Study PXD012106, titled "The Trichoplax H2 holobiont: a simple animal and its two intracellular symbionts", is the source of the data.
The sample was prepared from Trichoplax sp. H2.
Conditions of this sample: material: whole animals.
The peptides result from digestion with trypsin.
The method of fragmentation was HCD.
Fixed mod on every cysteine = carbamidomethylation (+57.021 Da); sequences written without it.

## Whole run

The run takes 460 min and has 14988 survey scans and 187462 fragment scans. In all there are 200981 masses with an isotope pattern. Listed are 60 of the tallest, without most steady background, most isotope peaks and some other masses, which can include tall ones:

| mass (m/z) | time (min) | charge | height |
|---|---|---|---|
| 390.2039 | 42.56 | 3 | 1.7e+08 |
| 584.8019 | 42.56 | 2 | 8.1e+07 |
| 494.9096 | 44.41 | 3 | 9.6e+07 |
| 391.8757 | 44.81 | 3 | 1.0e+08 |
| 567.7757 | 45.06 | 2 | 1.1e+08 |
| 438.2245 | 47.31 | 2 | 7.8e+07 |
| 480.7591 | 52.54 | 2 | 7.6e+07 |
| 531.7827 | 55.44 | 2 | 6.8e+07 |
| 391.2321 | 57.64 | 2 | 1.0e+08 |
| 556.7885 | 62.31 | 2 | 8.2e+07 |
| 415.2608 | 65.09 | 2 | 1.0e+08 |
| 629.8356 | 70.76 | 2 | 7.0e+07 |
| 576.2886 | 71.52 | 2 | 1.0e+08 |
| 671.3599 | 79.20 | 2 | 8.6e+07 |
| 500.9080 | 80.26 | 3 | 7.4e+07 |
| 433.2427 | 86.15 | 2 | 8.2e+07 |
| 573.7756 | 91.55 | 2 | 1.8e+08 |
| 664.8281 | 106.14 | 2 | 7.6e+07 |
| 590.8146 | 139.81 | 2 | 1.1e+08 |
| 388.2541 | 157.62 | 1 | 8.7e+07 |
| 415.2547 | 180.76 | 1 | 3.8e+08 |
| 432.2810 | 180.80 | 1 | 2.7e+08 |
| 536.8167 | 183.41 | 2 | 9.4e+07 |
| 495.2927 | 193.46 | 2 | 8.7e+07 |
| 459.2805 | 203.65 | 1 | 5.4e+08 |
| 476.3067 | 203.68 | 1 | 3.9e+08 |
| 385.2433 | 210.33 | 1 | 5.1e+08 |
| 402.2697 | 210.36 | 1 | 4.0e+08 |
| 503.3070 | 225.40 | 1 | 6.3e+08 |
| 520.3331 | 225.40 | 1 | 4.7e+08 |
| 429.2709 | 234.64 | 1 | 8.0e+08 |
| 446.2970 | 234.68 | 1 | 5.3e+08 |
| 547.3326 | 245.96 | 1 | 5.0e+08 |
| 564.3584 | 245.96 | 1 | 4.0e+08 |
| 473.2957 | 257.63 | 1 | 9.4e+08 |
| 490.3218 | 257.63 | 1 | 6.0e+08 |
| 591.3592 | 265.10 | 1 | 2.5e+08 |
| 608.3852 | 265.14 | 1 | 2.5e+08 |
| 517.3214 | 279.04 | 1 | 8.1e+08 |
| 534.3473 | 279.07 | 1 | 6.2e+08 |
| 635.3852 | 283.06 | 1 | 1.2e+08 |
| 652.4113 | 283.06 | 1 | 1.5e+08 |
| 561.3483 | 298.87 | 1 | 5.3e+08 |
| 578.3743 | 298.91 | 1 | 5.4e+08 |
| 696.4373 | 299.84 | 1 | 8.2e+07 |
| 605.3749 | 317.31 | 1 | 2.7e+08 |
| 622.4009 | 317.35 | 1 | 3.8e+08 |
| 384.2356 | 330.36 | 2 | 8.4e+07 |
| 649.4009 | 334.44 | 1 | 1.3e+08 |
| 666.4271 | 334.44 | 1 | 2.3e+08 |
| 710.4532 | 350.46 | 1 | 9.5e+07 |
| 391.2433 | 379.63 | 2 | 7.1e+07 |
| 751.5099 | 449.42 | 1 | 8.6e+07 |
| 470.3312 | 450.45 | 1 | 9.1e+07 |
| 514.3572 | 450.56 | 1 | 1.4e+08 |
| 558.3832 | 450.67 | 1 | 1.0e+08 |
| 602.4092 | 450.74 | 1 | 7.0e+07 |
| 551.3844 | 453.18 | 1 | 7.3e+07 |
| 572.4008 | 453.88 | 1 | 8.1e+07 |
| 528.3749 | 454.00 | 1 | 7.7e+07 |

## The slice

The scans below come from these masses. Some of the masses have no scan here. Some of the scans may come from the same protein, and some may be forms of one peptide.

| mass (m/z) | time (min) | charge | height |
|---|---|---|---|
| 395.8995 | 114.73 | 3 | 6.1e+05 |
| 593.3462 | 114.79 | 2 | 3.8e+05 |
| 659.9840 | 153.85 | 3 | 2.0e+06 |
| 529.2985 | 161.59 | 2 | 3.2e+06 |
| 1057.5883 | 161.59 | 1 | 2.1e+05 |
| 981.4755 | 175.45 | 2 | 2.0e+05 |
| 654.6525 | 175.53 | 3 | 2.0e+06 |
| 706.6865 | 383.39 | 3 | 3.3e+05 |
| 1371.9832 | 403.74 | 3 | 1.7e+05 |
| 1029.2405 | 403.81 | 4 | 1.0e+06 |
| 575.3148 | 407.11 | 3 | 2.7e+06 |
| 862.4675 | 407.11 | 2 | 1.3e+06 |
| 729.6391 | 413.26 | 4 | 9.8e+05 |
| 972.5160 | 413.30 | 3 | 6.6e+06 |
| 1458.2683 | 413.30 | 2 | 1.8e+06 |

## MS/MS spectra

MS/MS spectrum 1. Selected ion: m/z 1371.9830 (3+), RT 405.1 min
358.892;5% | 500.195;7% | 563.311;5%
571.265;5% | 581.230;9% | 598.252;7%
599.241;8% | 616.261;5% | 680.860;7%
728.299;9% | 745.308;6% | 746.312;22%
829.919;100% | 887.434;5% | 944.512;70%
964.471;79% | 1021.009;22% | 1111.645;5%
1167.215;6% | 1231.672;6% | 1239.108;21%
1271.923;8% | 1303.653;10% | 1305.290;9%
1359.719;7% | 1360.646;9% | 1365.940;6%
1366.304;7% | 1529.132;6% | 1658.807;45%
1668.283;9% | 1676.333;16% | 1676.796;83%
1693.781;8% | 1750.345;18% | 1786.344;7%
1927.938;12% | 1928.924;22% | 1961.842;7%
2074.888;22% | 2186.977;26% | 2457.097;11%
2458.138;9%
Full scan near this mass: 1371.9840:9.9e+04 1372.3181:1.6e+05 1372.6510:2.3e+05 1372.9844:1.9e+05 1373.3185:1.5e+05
Peptide: SNTGGQAFPQCVFDHWQILPGDPSDEASKPGQVVSTTR
Confidence: probable, 90%
Alternatives: -
Matched peaks: PSDEA internal (500.195); y5 (563.311); b7-H2O (598.252); b7-NH3 (599.241); b7 (616.261); b8-NH3 (746.312); y16++ (829.919); y17++ (887.434); y9 (944.512); y19++ (964.471); y20++ (1021.009); y13 (1359.719); y25++ (1360.646); precursor-NH3+++ (1366.304); y16 (1658.807); y30++ (1676.333); y19 (1927.938); b19 (2186.977)

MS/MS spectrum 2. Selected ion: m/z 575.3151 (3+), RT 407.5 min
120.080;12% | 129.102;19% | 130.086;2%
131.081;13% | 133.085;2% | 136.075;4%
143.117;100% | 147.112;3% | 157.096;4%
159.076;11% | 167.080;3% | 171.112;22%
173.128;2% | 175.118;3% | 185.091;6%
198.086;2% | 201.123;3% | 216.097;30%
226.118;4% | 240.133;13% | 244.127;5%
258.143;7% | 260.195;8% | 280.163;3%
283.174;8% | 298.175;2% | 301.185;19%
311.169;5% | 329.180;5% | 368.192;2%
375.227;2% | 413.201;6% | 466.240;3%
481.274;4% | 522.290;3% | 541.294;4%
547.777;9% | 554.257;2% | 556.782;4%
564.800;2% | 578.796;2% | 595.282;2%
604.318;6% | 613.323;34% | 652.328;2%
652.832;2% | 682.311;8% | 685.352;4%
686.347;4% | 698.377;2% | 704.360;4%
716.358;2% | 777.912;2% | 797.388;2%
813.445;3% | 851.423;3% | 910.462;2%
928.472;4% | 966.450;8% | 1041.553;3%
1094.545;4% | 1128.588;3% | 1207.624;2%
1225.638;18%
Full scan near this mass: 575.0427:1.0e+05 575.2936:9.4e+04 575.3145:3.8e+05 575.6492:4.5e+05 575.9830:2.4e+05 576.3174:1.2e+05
Peptide: GLSAGIPSLDKYFDKL
Confidence: secure, 99%
Alternatives: -
Matched peaks: imm F (120.080); SA-CO internal (131.081); imm Y (136.075); a2 (143.117); PS-CO internal (157.096); SA internal (159.076); PS-H2O internal (167.080); b2 (171.112); LS-CO internal (173.128); PS internal (185.091); SAG-H2O internal (198.086); LS internal (201.123); SAG internal (216.097); b3-H2O (240.133); DK internal (244.127); b3 (258.143); y2 (260.195); IPS-H2O internal (280.163); IPS internal (298.175); a4 (301.185); b4-H2O (311.169); b4 (329.180); b5-H2O (368.192); PSLD internal (413.201); b6-H2O (481.274); y4 (522.290); PSLDK internal (541.294); DKYF internal (554.257); y9++ (564.800); y10-H2O++ (604.318); y10++ (613.323); y5 (685.352); y12++ (698.377); PSLDKY internal (704.360); y6 (813.445); y7-H2O (910.462); y7 (928.472); y8 (1041.553); y9 (1128.588); y10-H2O (1207.624); y10 (1225.638)

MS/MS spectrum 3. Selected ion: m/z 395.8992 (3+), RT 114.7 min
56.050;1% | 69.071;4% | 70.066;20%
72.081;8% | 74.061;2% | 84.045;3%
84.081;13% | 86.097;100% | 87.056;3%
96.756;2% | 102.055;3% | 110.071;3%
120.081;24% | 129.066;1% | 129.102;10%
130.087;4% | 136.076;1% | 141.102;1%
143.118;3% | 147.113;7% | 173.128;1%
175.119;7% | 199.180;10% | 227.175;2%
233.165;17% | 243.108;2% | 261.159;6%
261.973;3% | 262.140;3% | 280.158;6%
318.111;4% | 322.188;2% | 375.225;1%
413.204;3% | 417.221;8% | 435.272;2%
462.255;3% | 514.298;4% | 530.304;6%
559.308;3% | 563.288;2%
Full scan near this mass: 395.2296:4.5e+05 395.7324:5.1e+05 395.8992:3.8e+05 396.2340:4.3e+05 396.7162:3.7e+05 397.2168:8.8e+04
Peptide: KGLSAGIPSLDK
Confidence: secure, 99%
Alternatives: -
Matched peaks: imm P (70.066); y1++ (74.061); imm K-NH3 (84.081); imm L/I (86.097); AG internal (129.066); y1-H2O (129.102); y1-NH3 (130.087); b3-H2O++ (141.102); y1 (147.113); y2 (262.140); y5++ (280.158); y3 (375.225); PSLD internal (413.204); y4 (462.255); b6 (514.298); y5 (559.308)

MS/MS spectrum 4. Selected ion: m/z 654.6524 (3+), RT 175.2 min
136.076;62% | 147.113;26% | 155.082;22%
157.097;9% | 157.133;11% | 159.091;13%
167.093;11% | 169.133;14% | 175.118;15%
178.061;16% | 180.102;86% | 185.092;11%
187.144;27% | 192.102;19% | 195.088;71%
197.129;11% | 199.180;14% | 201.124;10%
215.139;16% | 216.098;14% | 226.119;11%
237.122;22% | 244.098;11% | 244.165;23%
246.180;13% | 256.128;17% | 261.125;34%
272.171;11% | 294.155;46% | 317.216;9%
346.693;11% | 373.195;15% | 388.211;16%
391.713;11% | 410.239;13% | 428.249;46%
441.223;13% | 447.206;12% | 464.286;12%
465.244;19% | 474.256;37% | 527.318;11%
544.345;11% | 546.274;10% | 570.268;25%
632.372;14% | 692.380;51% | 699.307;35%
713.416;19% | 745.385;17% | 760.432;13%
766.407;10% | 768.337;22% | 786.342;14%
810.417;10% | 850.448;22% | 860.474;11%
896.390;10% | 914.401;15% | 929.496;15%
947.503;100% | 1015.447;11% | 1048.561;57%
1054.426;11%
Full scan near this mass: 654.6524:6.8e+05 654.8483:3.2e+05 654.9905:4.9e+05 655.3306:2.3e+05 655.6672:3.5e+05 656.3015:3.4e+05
Peptide: GHVFEESQTPGTPMFAVK
Confidence: secure, 99%
Alternatives: -
Matched peaks: y1 (147.113); PG internal (155.082); a2 (167.093); b2 (195.088); SQ internal (216.098); y2 (246.180); TPG internal (256.128); b3 (294.155); y3 (317.216); y6++ (346.693); y7-H2O++ (388.211); b4 (441.223); PMFA internal (447.206); y4 (464.286); y9-H2O++ (465.244); y9++ (474.256); PMFAV internal (546.274); b5 (570.268); y6 (692.380); b6 (699.307); b7-H2O (768.337); b7 (786.342); y8 (850.448); b8-H2O (896.390); b8 (914.401); y9-H2O (929.496); y9 (947.503); b9 (1015.447); y10 (1048.561)

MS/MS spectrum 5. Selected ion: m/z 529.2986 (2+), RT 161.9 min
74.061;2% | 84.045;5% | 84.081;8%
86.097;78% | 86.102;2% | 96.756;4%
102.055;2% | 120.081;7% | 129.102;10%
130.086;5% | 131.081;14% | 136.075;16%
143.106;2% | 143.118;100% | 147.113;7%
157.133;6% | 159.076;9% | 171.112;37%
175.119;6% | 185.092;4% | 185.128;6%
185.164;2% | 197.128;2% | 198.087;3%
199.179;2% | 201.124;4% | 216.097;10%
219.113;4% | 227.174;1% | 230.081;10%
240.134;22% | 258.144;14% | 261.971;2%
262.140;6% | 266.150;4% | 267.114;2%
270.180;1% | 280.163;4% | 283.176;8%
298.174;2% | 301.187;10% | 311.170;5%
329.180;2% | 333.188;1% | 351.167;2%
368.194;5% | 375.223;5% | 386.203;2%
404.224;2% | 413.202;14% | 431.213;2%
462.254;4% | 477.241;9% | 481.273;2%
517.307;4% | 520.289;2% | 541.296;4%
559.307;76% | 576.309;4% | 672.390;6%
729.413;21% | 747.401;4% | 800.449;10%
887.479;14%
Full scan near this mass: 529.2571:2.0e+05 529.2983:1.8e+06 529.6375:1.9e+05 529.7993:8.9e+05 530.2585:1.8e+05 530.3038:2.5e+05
Compared with scan 3, this peptide measures about 128.09 Da lighter. The peaks in common include scan 3's y1, y2, y3, y4 and y5. Shifted by that mass: scan 3's b6 to 386.203 (b5 here).
Peptide: GLSAGIPSLDK
Confidence: secure, 99%
Alternatives: -
Matched peaks: imm K-NH3 (84.081); imm L/I (86.097); y1-H2O (129.102); y1-NH3 (130.086); SA-CO internal (131.081); a2 (143.118); y1 (147.113); SA internal (159.076); b2 (171.112); PS internal (185.092); SAG-H2O internal (198.087); LS internal (201.124); SAG internal (216.097); b3-H2O (240.134); b3 (258.144); y2 (262.140); IPS-H2O internal (280.163); IPS internal (298.174); a4 (301.187); b4-H2O (311.170); b4 (329.180); b5-H2O (368.194); y3 (375.223); b5 (386.203); PSLD internal (413.202); y4 (462.254); b6-H2O (481.273); precursor-H2O++ (520.289); y5-H2O (541.296); y5 (559.307); y6 (672.390); y7 (729.413); y8 (800.449); y9 (887.479)

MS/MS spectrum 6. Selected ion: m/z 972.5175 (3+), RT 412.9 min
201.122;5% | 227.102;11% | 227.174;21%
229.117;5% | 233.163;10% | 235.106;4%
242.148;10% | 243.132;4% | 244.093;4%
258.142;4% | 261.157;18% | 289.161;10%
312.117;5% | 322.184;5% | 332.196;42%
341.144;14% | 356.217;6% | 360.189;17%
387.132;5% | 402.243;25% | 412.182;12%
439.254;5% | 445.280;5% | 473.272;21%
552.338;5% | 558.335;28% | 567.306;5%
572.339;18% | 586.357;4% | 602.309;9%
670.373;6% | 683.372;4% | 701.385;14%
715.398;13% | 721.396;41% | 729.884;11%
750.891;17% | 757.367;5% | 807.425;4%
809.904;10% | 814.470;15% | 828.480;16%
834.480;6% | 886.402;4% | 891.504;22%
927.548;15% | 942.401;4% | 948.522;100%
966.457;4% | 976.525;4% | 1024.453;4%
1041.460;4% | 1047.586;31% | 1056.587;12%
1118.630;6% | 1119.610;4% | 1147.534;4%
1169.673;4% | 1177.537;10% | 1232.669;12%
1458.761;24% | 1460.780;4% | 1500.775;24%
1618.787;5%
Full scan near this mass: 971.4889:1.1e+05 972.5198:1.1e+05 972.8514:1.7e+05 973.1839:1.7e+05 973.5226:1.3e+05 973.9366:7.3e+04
Peptide: ILEPVYLVEIQCPENAVGGIYGVLNR
Confidence: secure, 99%
Alternatives: -
Matched peaks: VE-CO internal (201.122); EP internal (227.102); b2 (227.174); VE internal (229.117); IQ internal (242.148); LE internal (243.132); EN internal (244.093); y2 (289.161); PEN internal (341.144); b3 (356.217); PVY internal (360.189); CPE internal (387.132); y3 (402.243); PENA internal (412.182); LEPV internal (439.254); PVYL internal (473.272); b5 (552.338); y5 (558.335); PVYLV internal (572.339); PVYLVE internal (701.385); b6 (715.398); y6 (721.396); y14++ (729.884); y15++ (809.904); b7 (828.480); y7 (834.480); y8 (891.504); b8 (927.548); y9 (948.522); y10 (1047.586); b9 (1056.587); y11 (1118.630); b10 (1169.673); y12 (1232.669); y14 (1458.761); y15 (1618.787)

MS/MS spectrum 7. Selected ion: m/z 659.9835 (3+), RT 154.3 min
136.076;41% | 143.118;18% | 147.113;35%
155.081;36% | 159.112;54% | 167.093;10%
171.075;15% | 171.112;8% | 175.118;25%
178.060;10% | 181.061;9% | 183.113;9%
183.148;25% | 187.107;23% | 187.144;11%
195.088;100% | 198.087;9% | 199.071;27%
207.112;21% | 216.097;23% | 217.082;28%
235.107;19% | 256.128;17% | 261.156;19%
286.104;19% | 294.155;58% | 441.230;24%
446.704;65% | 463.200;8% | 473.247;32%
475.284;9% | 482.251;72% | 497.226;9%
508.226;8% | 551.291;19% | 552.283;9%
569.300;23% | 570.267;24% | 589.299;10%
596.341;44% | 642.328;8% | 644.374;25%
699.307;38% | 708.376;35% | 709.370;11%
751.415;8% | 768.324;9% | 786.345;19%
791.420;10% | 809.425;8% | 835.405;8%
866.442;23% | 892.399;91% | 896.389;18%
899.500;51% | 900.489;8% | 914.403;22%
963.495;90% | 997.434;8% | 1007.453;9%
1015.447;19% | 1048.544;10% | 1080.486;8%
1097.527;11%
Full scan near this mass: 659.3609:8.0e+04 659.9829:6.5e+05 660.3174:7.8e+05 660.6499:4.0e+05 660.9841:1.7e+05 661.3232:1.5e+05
Against scan 4, this peptide measures about 15.99 Da heavier. Shared peaks include that scan's b3, b4, b5, b6, b7, b8, b9 and y1. Shifted by that mass, divided by the ion's charge: that scan's y6 to 708.376, y8 to 866.442, y9 to 963.495, y9++ to 482.251.
Peptide: GHVFEESQTPGTPM(ox)FAVK
Confidence: secure, 99%
Alternatives: -
Matched peaks: AV-CO internal (143.118); y1 (147.113); PG internal (155.081); y3++ (159.112); a2 (167.093); AV internal (171.112); b2 (195.088); SQ-H2O internal (198.087); ES-H2O internal (199.071); SQ internal (216.097); ES internal (217.082); TPG internal (256.128); b3 (294.155); b4 (441.230); PM(ox)FA internal (463.200); y9-H2O++ (473.247); y9++ (482.251); b9++ (508.226); b5 (570.267); y6-CH4SO (644.374); b6 (699.307); y6 (708.376); b7-H2O (768.324); b7 (786.345); y7-H2O (791.420); y7 (809.425); y8 (866.442); b8-H2O (896.389); y9-CH4SO (899.500); b8 (914.403); y9 (963.495); b9-H2O (997.434); b9 (1015.447)

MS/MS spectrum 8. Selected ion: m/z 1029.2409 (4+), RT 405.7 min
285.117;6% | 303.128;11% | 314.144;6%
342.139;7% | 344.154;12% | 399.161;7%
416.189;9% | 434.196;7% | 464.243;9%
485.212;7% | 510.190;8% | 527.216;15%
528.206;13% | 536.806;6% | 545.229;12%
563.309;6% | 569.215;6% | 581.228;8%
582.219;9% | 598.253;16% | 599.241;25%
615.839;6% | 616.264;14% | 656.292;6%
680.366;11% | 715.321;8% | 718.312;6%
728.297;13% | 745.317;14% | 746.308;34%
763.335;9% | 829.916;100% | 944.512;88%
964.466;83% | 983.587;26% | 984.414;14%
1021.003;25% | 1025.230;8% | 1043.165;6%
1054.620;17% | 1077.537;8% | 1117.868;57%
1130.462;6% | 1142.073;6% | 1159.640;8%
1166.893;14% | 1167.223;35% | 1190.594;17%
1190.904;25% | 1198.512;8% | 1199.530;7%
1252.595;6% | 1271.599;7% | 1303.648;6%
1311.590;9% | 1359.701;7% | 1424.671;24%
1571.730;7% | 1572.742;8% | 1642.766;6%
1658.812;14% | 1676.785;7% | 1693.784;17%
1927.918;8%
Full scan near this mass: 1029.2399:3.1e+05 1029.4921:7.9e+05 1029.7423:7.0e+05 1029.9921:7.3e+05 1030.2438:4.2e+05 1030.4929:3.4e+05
The same neutral mass as scan 1, in a different charge state. Shared peaks include that scan's y5, y9, y13, y16, y16++, y19, y19++ and y20++.
Peptide: SNTGGQAFPQCVFDHWQILPGDPSDEASKPGQVVSTTR
Confidence: probable, 90%
Alternatives: -
Matched peaks: b3-H2O (285.117); b3 (303.128); GGQA internal (314.144); b4-H2O (342.139); TGGQ internal (344.154); b5-H2O (399.161); y4 (464.243); PQCV internal (485.212); b6-H2O (527.216); b6-NH3 (528.206); y10++ (536.806); b6 (545.229); y5 (563.309); PGDPSD internal (569.215); b7-H2O (598.253); b7-NH3 (599.241); y12++ (615.839); b7 (616.264); y13++ (680.366); b8-H2O (745.317); b8-NH3 (746.308); b8 (763.335); y16++ (829.916); y9 (944.512); y19++ (964.466); y20++ (1021.003); y21++ (1077.537); y30+++ (1117.868); b11-H2O (1130.462); y11 (1159.640); y31+++ (1166.893); y31+++ M+1 (1167.223); b24-H2O++ (1311.590); y13 (1359.701); y16 (1658.812); y19 (1927.918)

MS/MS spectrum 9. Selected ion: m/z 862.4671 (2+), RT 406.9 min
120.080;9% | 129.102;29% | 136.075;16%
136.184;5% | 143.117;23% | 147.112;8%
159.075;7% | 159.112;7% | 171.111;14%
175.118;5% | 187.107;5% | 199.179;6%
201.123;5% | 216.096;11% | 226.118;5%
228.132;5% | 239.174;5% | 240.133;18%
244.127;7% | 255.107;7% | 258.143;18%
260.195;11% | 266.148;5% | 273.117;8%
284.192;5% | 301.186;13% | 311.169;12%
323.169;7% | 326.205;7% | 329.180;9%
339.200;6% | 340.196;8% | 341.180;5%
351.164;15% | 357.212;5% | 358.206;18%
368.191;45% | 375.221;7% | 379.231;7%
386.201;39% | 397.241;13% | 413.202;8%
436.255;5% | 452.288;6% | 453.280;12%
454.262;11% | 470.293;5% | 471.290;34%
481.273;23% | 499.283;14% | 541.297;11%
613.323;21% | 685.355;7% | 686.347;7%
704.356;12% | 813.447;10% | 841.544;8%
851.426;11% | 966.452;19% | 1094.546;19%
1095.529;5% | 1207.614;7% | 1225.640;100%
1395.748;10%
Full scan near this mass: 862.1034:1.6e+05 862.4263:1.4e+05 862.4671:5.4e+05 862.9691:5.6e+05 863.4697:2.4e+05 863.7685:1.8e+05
Same neutral mass as scan 2, at another charge. Shared peaks include that scan's b2, b3, b4, y2, y5, y6, y10 and y10++.
Peptide: GLSAGIPSLDKYFDKL
Confidence: secure, 99%
Alternatives: -
Matched peaks: imm F (120.080); imm Y (136.075); a2 (143.117); SA internal (159.075); b2 (171.111); LS internal (201.123); SAG internal (216.096); b3-H2O (240.133); DK internal (244.127); b3 (258.143); y2 (260.195); a4 (301.186); b4-H2O (311.169); b4 (329.180); AGIP internal (339.200); y3-H2O (357.212); a5 (358.206); b5-H2O (368.191); y3 (375.221); b5 (386.201); PSLD internal (413.202); a6 (471.290); b6-H2O (481.273); b6 (499.283); PSLDK internal (541.297); y10++ (613.323); y5 (685.355); PSLDKY internal (704.356); y6 (813.447); y10 (1225.640); y12 (1395.748)

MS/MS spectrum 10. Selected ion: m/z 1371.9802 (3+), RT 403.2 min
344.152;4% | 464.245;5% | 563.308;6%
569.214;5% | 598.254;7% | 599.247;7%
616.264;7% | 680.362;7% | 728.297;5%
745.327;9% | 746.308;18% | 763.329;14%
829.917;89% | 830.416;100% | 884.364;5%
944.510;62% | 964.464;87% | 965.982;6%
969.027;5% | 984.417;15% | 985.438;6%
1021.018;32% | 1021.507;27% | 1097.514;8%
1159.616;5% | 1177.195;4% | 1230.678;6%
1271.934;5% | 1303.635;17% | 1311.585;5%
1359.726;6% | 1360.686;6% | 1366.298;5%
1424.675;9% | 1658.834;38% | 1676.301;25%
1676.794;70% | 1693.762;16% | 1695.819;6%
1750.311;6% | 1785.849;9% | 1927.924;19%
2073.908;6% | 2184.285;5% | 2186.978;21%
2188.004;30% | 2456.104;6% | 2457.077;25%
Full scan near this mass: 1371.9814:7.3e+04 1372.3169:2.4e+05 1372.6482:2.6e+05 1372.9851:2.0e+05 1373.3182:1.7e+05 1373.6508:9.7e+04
Same precursor as scan 1, but 2 min earlier. Recurring here: scan 1's y9, y13, y16, y16++, y19, y19++, y20++ and y30++.
Peptide: SNTGGQAFPQCVFDHWQILPGDPSDEASKPGQVVSTTR
Confidence: probable, 90%
Alternatives: -
Matched peaks: TGGQ internal (344.152); y4 (464.245); y5 (563.308); PGDPSD internal (569.214); b7-H2O (598.254); b7-NH3 (599.247); b7 (616.264); y13++ (680.362); b8-H2O (745.327); b8-NH3 (746.308); b8 (763.329); y16++ (829.917); y16++ M+1 (830.416); y9 (944.510); y19++ (964.464); y20++ (1021.018); y12 (1230.678); b24-H2O++ (1311.585); y13 (1359.726); y25++ (1360.686); precursor-NH3+++ (1366.298); y16 (1658.834); y30++ (1676.301); y30++ M+1 (1676.794); y19 (1927.924); b18 (2073.908); b19 (2186.978); b22 (2456.104)

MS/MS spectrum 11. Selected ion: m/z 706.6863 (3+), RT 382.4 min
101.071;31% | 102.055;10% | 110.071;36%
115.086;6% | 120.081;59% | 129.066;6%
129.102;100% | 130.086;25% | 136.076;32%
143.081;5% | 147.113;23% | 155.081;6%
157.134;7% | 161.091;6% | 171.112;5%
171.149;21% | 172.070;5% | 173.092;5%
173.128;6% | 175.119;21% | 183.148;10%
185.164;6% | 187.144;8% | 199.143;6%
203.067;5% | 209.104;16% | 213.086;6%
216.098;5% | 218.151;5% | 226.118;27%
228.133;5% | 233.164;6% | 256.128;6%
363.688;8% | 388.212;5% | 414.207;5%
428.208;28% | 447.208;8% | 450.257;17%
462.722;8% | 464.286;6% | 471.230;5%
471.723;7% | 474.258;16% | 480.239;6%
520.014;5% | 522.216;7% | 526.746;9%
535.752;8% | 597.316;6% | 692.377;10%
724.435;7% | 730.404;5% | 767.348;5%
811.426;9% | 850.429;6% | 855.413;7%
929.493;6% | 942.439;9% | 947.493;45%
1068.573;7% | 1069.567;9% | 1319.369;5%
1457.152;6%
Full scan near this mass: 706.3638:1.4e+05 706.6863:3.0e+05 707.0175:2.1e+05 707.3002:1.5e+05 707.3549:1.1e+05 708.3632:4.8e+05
Relative to scan 4, the neutral mass is about 156.10 Da heavier. The peaks in common include that scan's y1, y4, y6, y9 and y9++. Shifted by that mass: scan 4's b3 to 450.257 (b4 here), b4 to 597.316 (b5 here), b6 to 855.413 (b7 here), b7 to 942.439 (b8 here).
Peptide: RGHVFEESQTPGTPMFAVK
Confidence: secure, 99%
Alternatives: -
Matched peaks: imm Q (101.071); imm E (102.055); imm H (110.071); imm F (120.081); y1-H2O (129.102); y1-NH3 (130.086); y1 (147.113); PG internal (155.081); AV internal (171.112); SQ internal (216.098); TPG internal (256.128); b6++ (363.688); y7-H2O++ (388.212); b7++ (428.208); PMFA internal (447.208); b4 (450.257); b8-H2O++ (462.722); y4 (464.286); b8++ (471.723); y9++ (474.258); b9-H2O++ (526.746); b9++ (535.752); b5 (597.316); y6 (692.377); b7 (855.413); y9-H2O (929.493); b8 (942.439); y9 (947.493)

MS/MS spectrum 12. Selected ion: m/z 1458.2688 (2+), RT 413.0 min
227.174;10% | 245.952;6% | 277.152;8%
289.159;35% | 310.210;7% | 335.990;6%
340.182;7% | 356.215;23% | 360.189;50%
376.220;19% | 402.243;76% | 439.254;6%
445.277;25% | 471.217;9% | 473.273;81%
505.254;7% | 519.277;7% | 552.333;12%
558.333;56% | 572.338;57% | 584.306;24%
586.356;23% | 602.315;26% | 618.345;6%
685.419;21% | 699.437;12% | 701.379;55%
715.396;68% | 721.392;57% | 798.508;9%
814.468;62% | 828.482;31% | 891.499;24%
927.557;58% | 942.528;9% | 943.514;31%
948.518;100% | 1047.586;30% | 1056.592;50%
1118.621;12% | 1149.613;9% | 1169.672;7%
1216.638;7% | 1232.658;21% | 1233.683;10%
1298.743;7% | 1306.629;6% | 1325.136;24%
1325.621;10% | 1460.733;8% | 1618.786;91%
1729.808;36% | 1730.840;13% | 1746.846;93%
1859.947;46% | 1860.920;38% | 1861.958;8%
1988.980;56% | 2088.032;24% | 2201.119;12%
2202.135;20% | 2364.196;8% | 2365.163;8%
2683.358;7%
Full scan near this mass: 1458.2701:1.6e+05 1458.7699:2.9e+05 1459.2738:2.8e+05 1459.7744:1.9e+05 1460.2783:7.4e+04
The same neutral mass as scan 6, at another charge and at about the same time. Recurring here: that scan's y5, y6, y8, y9, y10, y11, y12 and y15.
Peptide: ILEPVYLVEIQCPENAVGGIYGVLNR
Confidence: secure, 99%
Alternatives: -
Matched peaks: b2 (227.174); YL internal (277.152); y2 (289.159); LEP internal (340.182); b3 (356.215); PVY internal (360.189); VYL internal (376.220); y3 (402.243); LEPV internal (439.254); PVYL internal (473.273); b5 (552.333); y5 (558.333); PVYLV internal (572.338); PVYLVE internal (701.379); b6 (715.396); y6 (721.392); b7 (828.482); y8 (891.499); b8 (927.557); y9 (948.518); y10 (1047.586); b9 (1056.592); y11 (1118.621); b10 (1169.672); y12 (1232.658); y15 (1618.786); y16-NH3 (1729.808); y16 (1746.846); y17 (1859.947); y18 (1988.980); y19 (2088.032); y20 (2201.119); y20 M+1 (2202.135); y21 (2364.196)

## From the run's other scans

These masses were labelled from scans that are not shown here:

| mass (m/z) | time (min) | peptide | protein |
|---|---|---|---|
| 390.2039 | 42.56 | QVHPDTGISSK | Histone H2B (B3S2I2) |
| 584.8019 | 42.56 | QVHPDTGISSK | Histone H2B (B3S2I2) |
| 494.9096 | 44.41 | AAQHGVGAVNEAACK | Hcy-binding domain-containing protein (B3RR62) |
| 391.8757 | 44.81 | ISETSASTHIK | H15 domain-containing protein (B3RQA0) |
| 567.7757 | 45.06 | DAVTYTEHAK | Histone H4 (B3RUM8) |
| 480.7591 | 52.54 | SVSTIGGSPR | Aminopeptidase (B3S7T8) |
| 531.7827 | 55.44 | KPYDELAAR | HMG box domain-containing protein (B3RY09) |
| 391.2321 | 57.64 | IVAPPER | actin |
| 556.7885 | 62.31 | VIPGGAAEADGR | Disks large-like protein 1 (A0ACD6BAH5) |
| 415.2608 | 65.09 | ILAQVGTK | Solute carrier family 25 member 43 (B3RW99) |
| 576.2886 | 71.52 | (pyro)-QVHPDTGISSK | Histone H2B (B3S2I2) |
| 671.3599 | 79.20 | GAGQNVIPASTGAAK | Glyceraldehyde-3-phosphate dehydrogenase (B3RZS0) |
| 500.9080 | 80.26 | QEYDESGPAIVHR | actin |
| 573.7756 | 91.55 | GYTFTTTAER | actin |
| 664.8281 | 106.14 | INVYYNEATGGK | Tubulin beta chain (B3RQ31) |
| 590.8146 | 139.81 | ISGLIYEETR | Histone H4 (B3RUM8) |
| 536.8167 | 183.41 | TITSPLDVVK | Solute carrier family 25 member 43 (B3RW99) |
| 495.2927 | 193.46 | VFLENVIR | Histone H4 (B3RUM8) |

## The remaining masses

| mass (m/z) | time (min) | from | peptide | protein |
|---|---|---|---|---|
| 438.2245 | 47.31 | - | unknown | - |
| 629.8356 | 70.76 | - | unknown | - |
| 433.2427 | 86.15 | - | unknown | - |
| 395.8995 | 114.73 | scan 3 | KGLSAGIPSLDK | Tr-type G domain-containing protein (B3RSP1) |
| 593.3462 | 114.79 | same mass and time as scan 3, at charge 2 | KGLSAGIPSLDK | Tr-type G domain-containing protein (B3RSP1) |
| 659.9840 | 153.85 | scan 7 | GHVFEESQTPGTPM(ox)FAVK | Tr-type G domain-containing protein (B3RSP1) |
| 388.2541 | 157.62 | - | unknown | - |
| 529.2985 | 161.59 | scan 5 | GLSAGIPSLDK | Tr-type G domain-containing protein (B3RSP1) |
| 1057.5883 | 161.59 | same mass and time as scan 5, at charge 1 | GLSAGIPSLDK | Tr-type G domain-containing protein (B3RSP1) |
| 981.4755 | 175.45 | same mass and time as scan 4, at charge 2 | GHVFEESQTPGTPMFAVK | Tr-type G domain-containing protein (B3RSP1) |
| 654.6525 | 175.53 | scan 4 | GHVFEESQTPGTPMFAVK | Tr-type G domain-containing protein (B3RSP1) |
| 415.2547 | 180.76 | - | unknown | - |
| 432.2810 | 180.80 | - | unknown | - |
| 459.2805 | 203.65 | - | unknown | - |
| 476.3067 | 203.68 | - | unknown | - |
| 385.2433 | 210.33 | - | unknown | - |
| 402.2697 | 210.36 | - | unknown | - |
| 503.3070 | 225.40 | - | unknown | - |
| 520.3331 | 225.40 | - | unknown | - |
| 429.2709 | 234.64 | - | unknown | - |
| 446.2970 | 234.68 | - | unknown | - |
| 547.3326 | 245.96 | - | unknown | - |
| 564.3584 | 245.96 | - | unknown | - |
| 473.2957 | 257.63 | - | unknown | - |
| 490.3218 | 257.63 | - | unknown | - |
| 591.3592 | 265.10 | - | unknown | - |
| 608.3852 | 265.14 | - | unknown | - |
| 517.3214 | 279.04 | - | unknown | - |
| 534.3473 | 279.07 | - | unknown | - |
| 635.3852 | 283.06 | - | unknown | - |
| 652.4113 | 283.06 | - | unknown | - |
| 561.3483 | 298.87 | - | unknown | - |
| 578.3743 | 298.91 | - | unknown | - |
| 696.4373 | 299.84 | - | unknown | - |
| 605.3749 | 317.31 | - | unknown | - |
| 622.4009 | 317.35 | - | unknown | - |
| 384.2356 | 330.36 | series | likely a PEG-type polymer or detergent, in a series with steps of C2H4O | - |
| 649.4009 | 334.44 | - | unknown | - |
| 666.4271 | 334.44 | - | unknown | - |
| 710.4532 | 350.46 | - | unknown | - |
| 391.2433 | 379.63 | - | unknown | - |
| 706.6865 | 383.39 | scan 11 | RGHVFEESQTPGTPMFAVK | Tr-type G domain-containing protein (B3RSP1) |
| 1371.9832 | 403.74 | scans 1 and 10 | SNTGGQAFPQCVFDHWQILPGDPSDEASKPGQVVSTTR | Tr-type G domain-containing protein (B3RSP1) |
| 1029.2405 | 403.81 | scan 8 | SNTGGQAFPQCVFDHWQILPGDPSDEASKPGQVVSTTR | Tr-type G domain-containing protein (B3RSP1) |
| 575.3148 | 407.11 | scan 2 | GLSAGIPSLDKYFDKL | Tr-type G domain-containing protein (B3RSP1) |
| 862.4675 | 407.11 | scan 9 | GLSAGIPSLDKYFDKL | Tr-type G domain-containing protein (B3RSP1) |
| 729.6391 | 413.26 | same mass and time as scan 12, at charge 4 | ILEPVYLVEIQCPENAVGGIYGVLNR | Tr-type G domain-containing protein (B3RSP1) |
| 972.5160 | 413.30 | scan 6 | ILEPVYLVEIQCPENAVGGIYGVLNR | Tr-type G domain-containing protein (B3RSP1) |
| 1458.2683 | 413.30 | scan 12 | ILEPVYLVEIQCPENAVGGIYGVLNR | Tr-type G domain-containing protein (B3RSP1) |
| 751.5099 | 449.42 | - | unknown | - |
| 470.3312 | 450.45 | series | likely a PEG-type polymer or detergent, in a series with steps of C2H4O | - |
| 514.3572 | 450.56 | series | likely a PEG-type polymer or detergent, in a series with steps of C2H4O | - |
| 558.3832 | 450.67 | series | likely a PEG-type polymer or detergent, in a series with steps of C2H4O | - |
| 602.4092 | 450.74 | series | likely a PEG-type polymer or detergent, in a series with steps of C2H4O | - |
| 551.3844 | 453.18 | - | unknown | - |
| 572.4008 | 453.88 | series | likely a PEG-type polymer or detergent, in a series with steps of C2H4O | - |
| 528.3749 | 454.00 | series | likely a PEG-type polymer or detergent, in a series with steps of C2H4O | - |

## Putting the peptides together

- Scans 1, 2, 3, 4, 5, 6, 7, 8, 9, 10, 11 and 12: 7 peptides of Tr-type G domain-containing protein (TRIADDRAFT_37398, B3RSP1, Trichoplax adhaerens). These scans cover residues 710-735, 737-755, 772-809 and 812-828 of its 828 residues.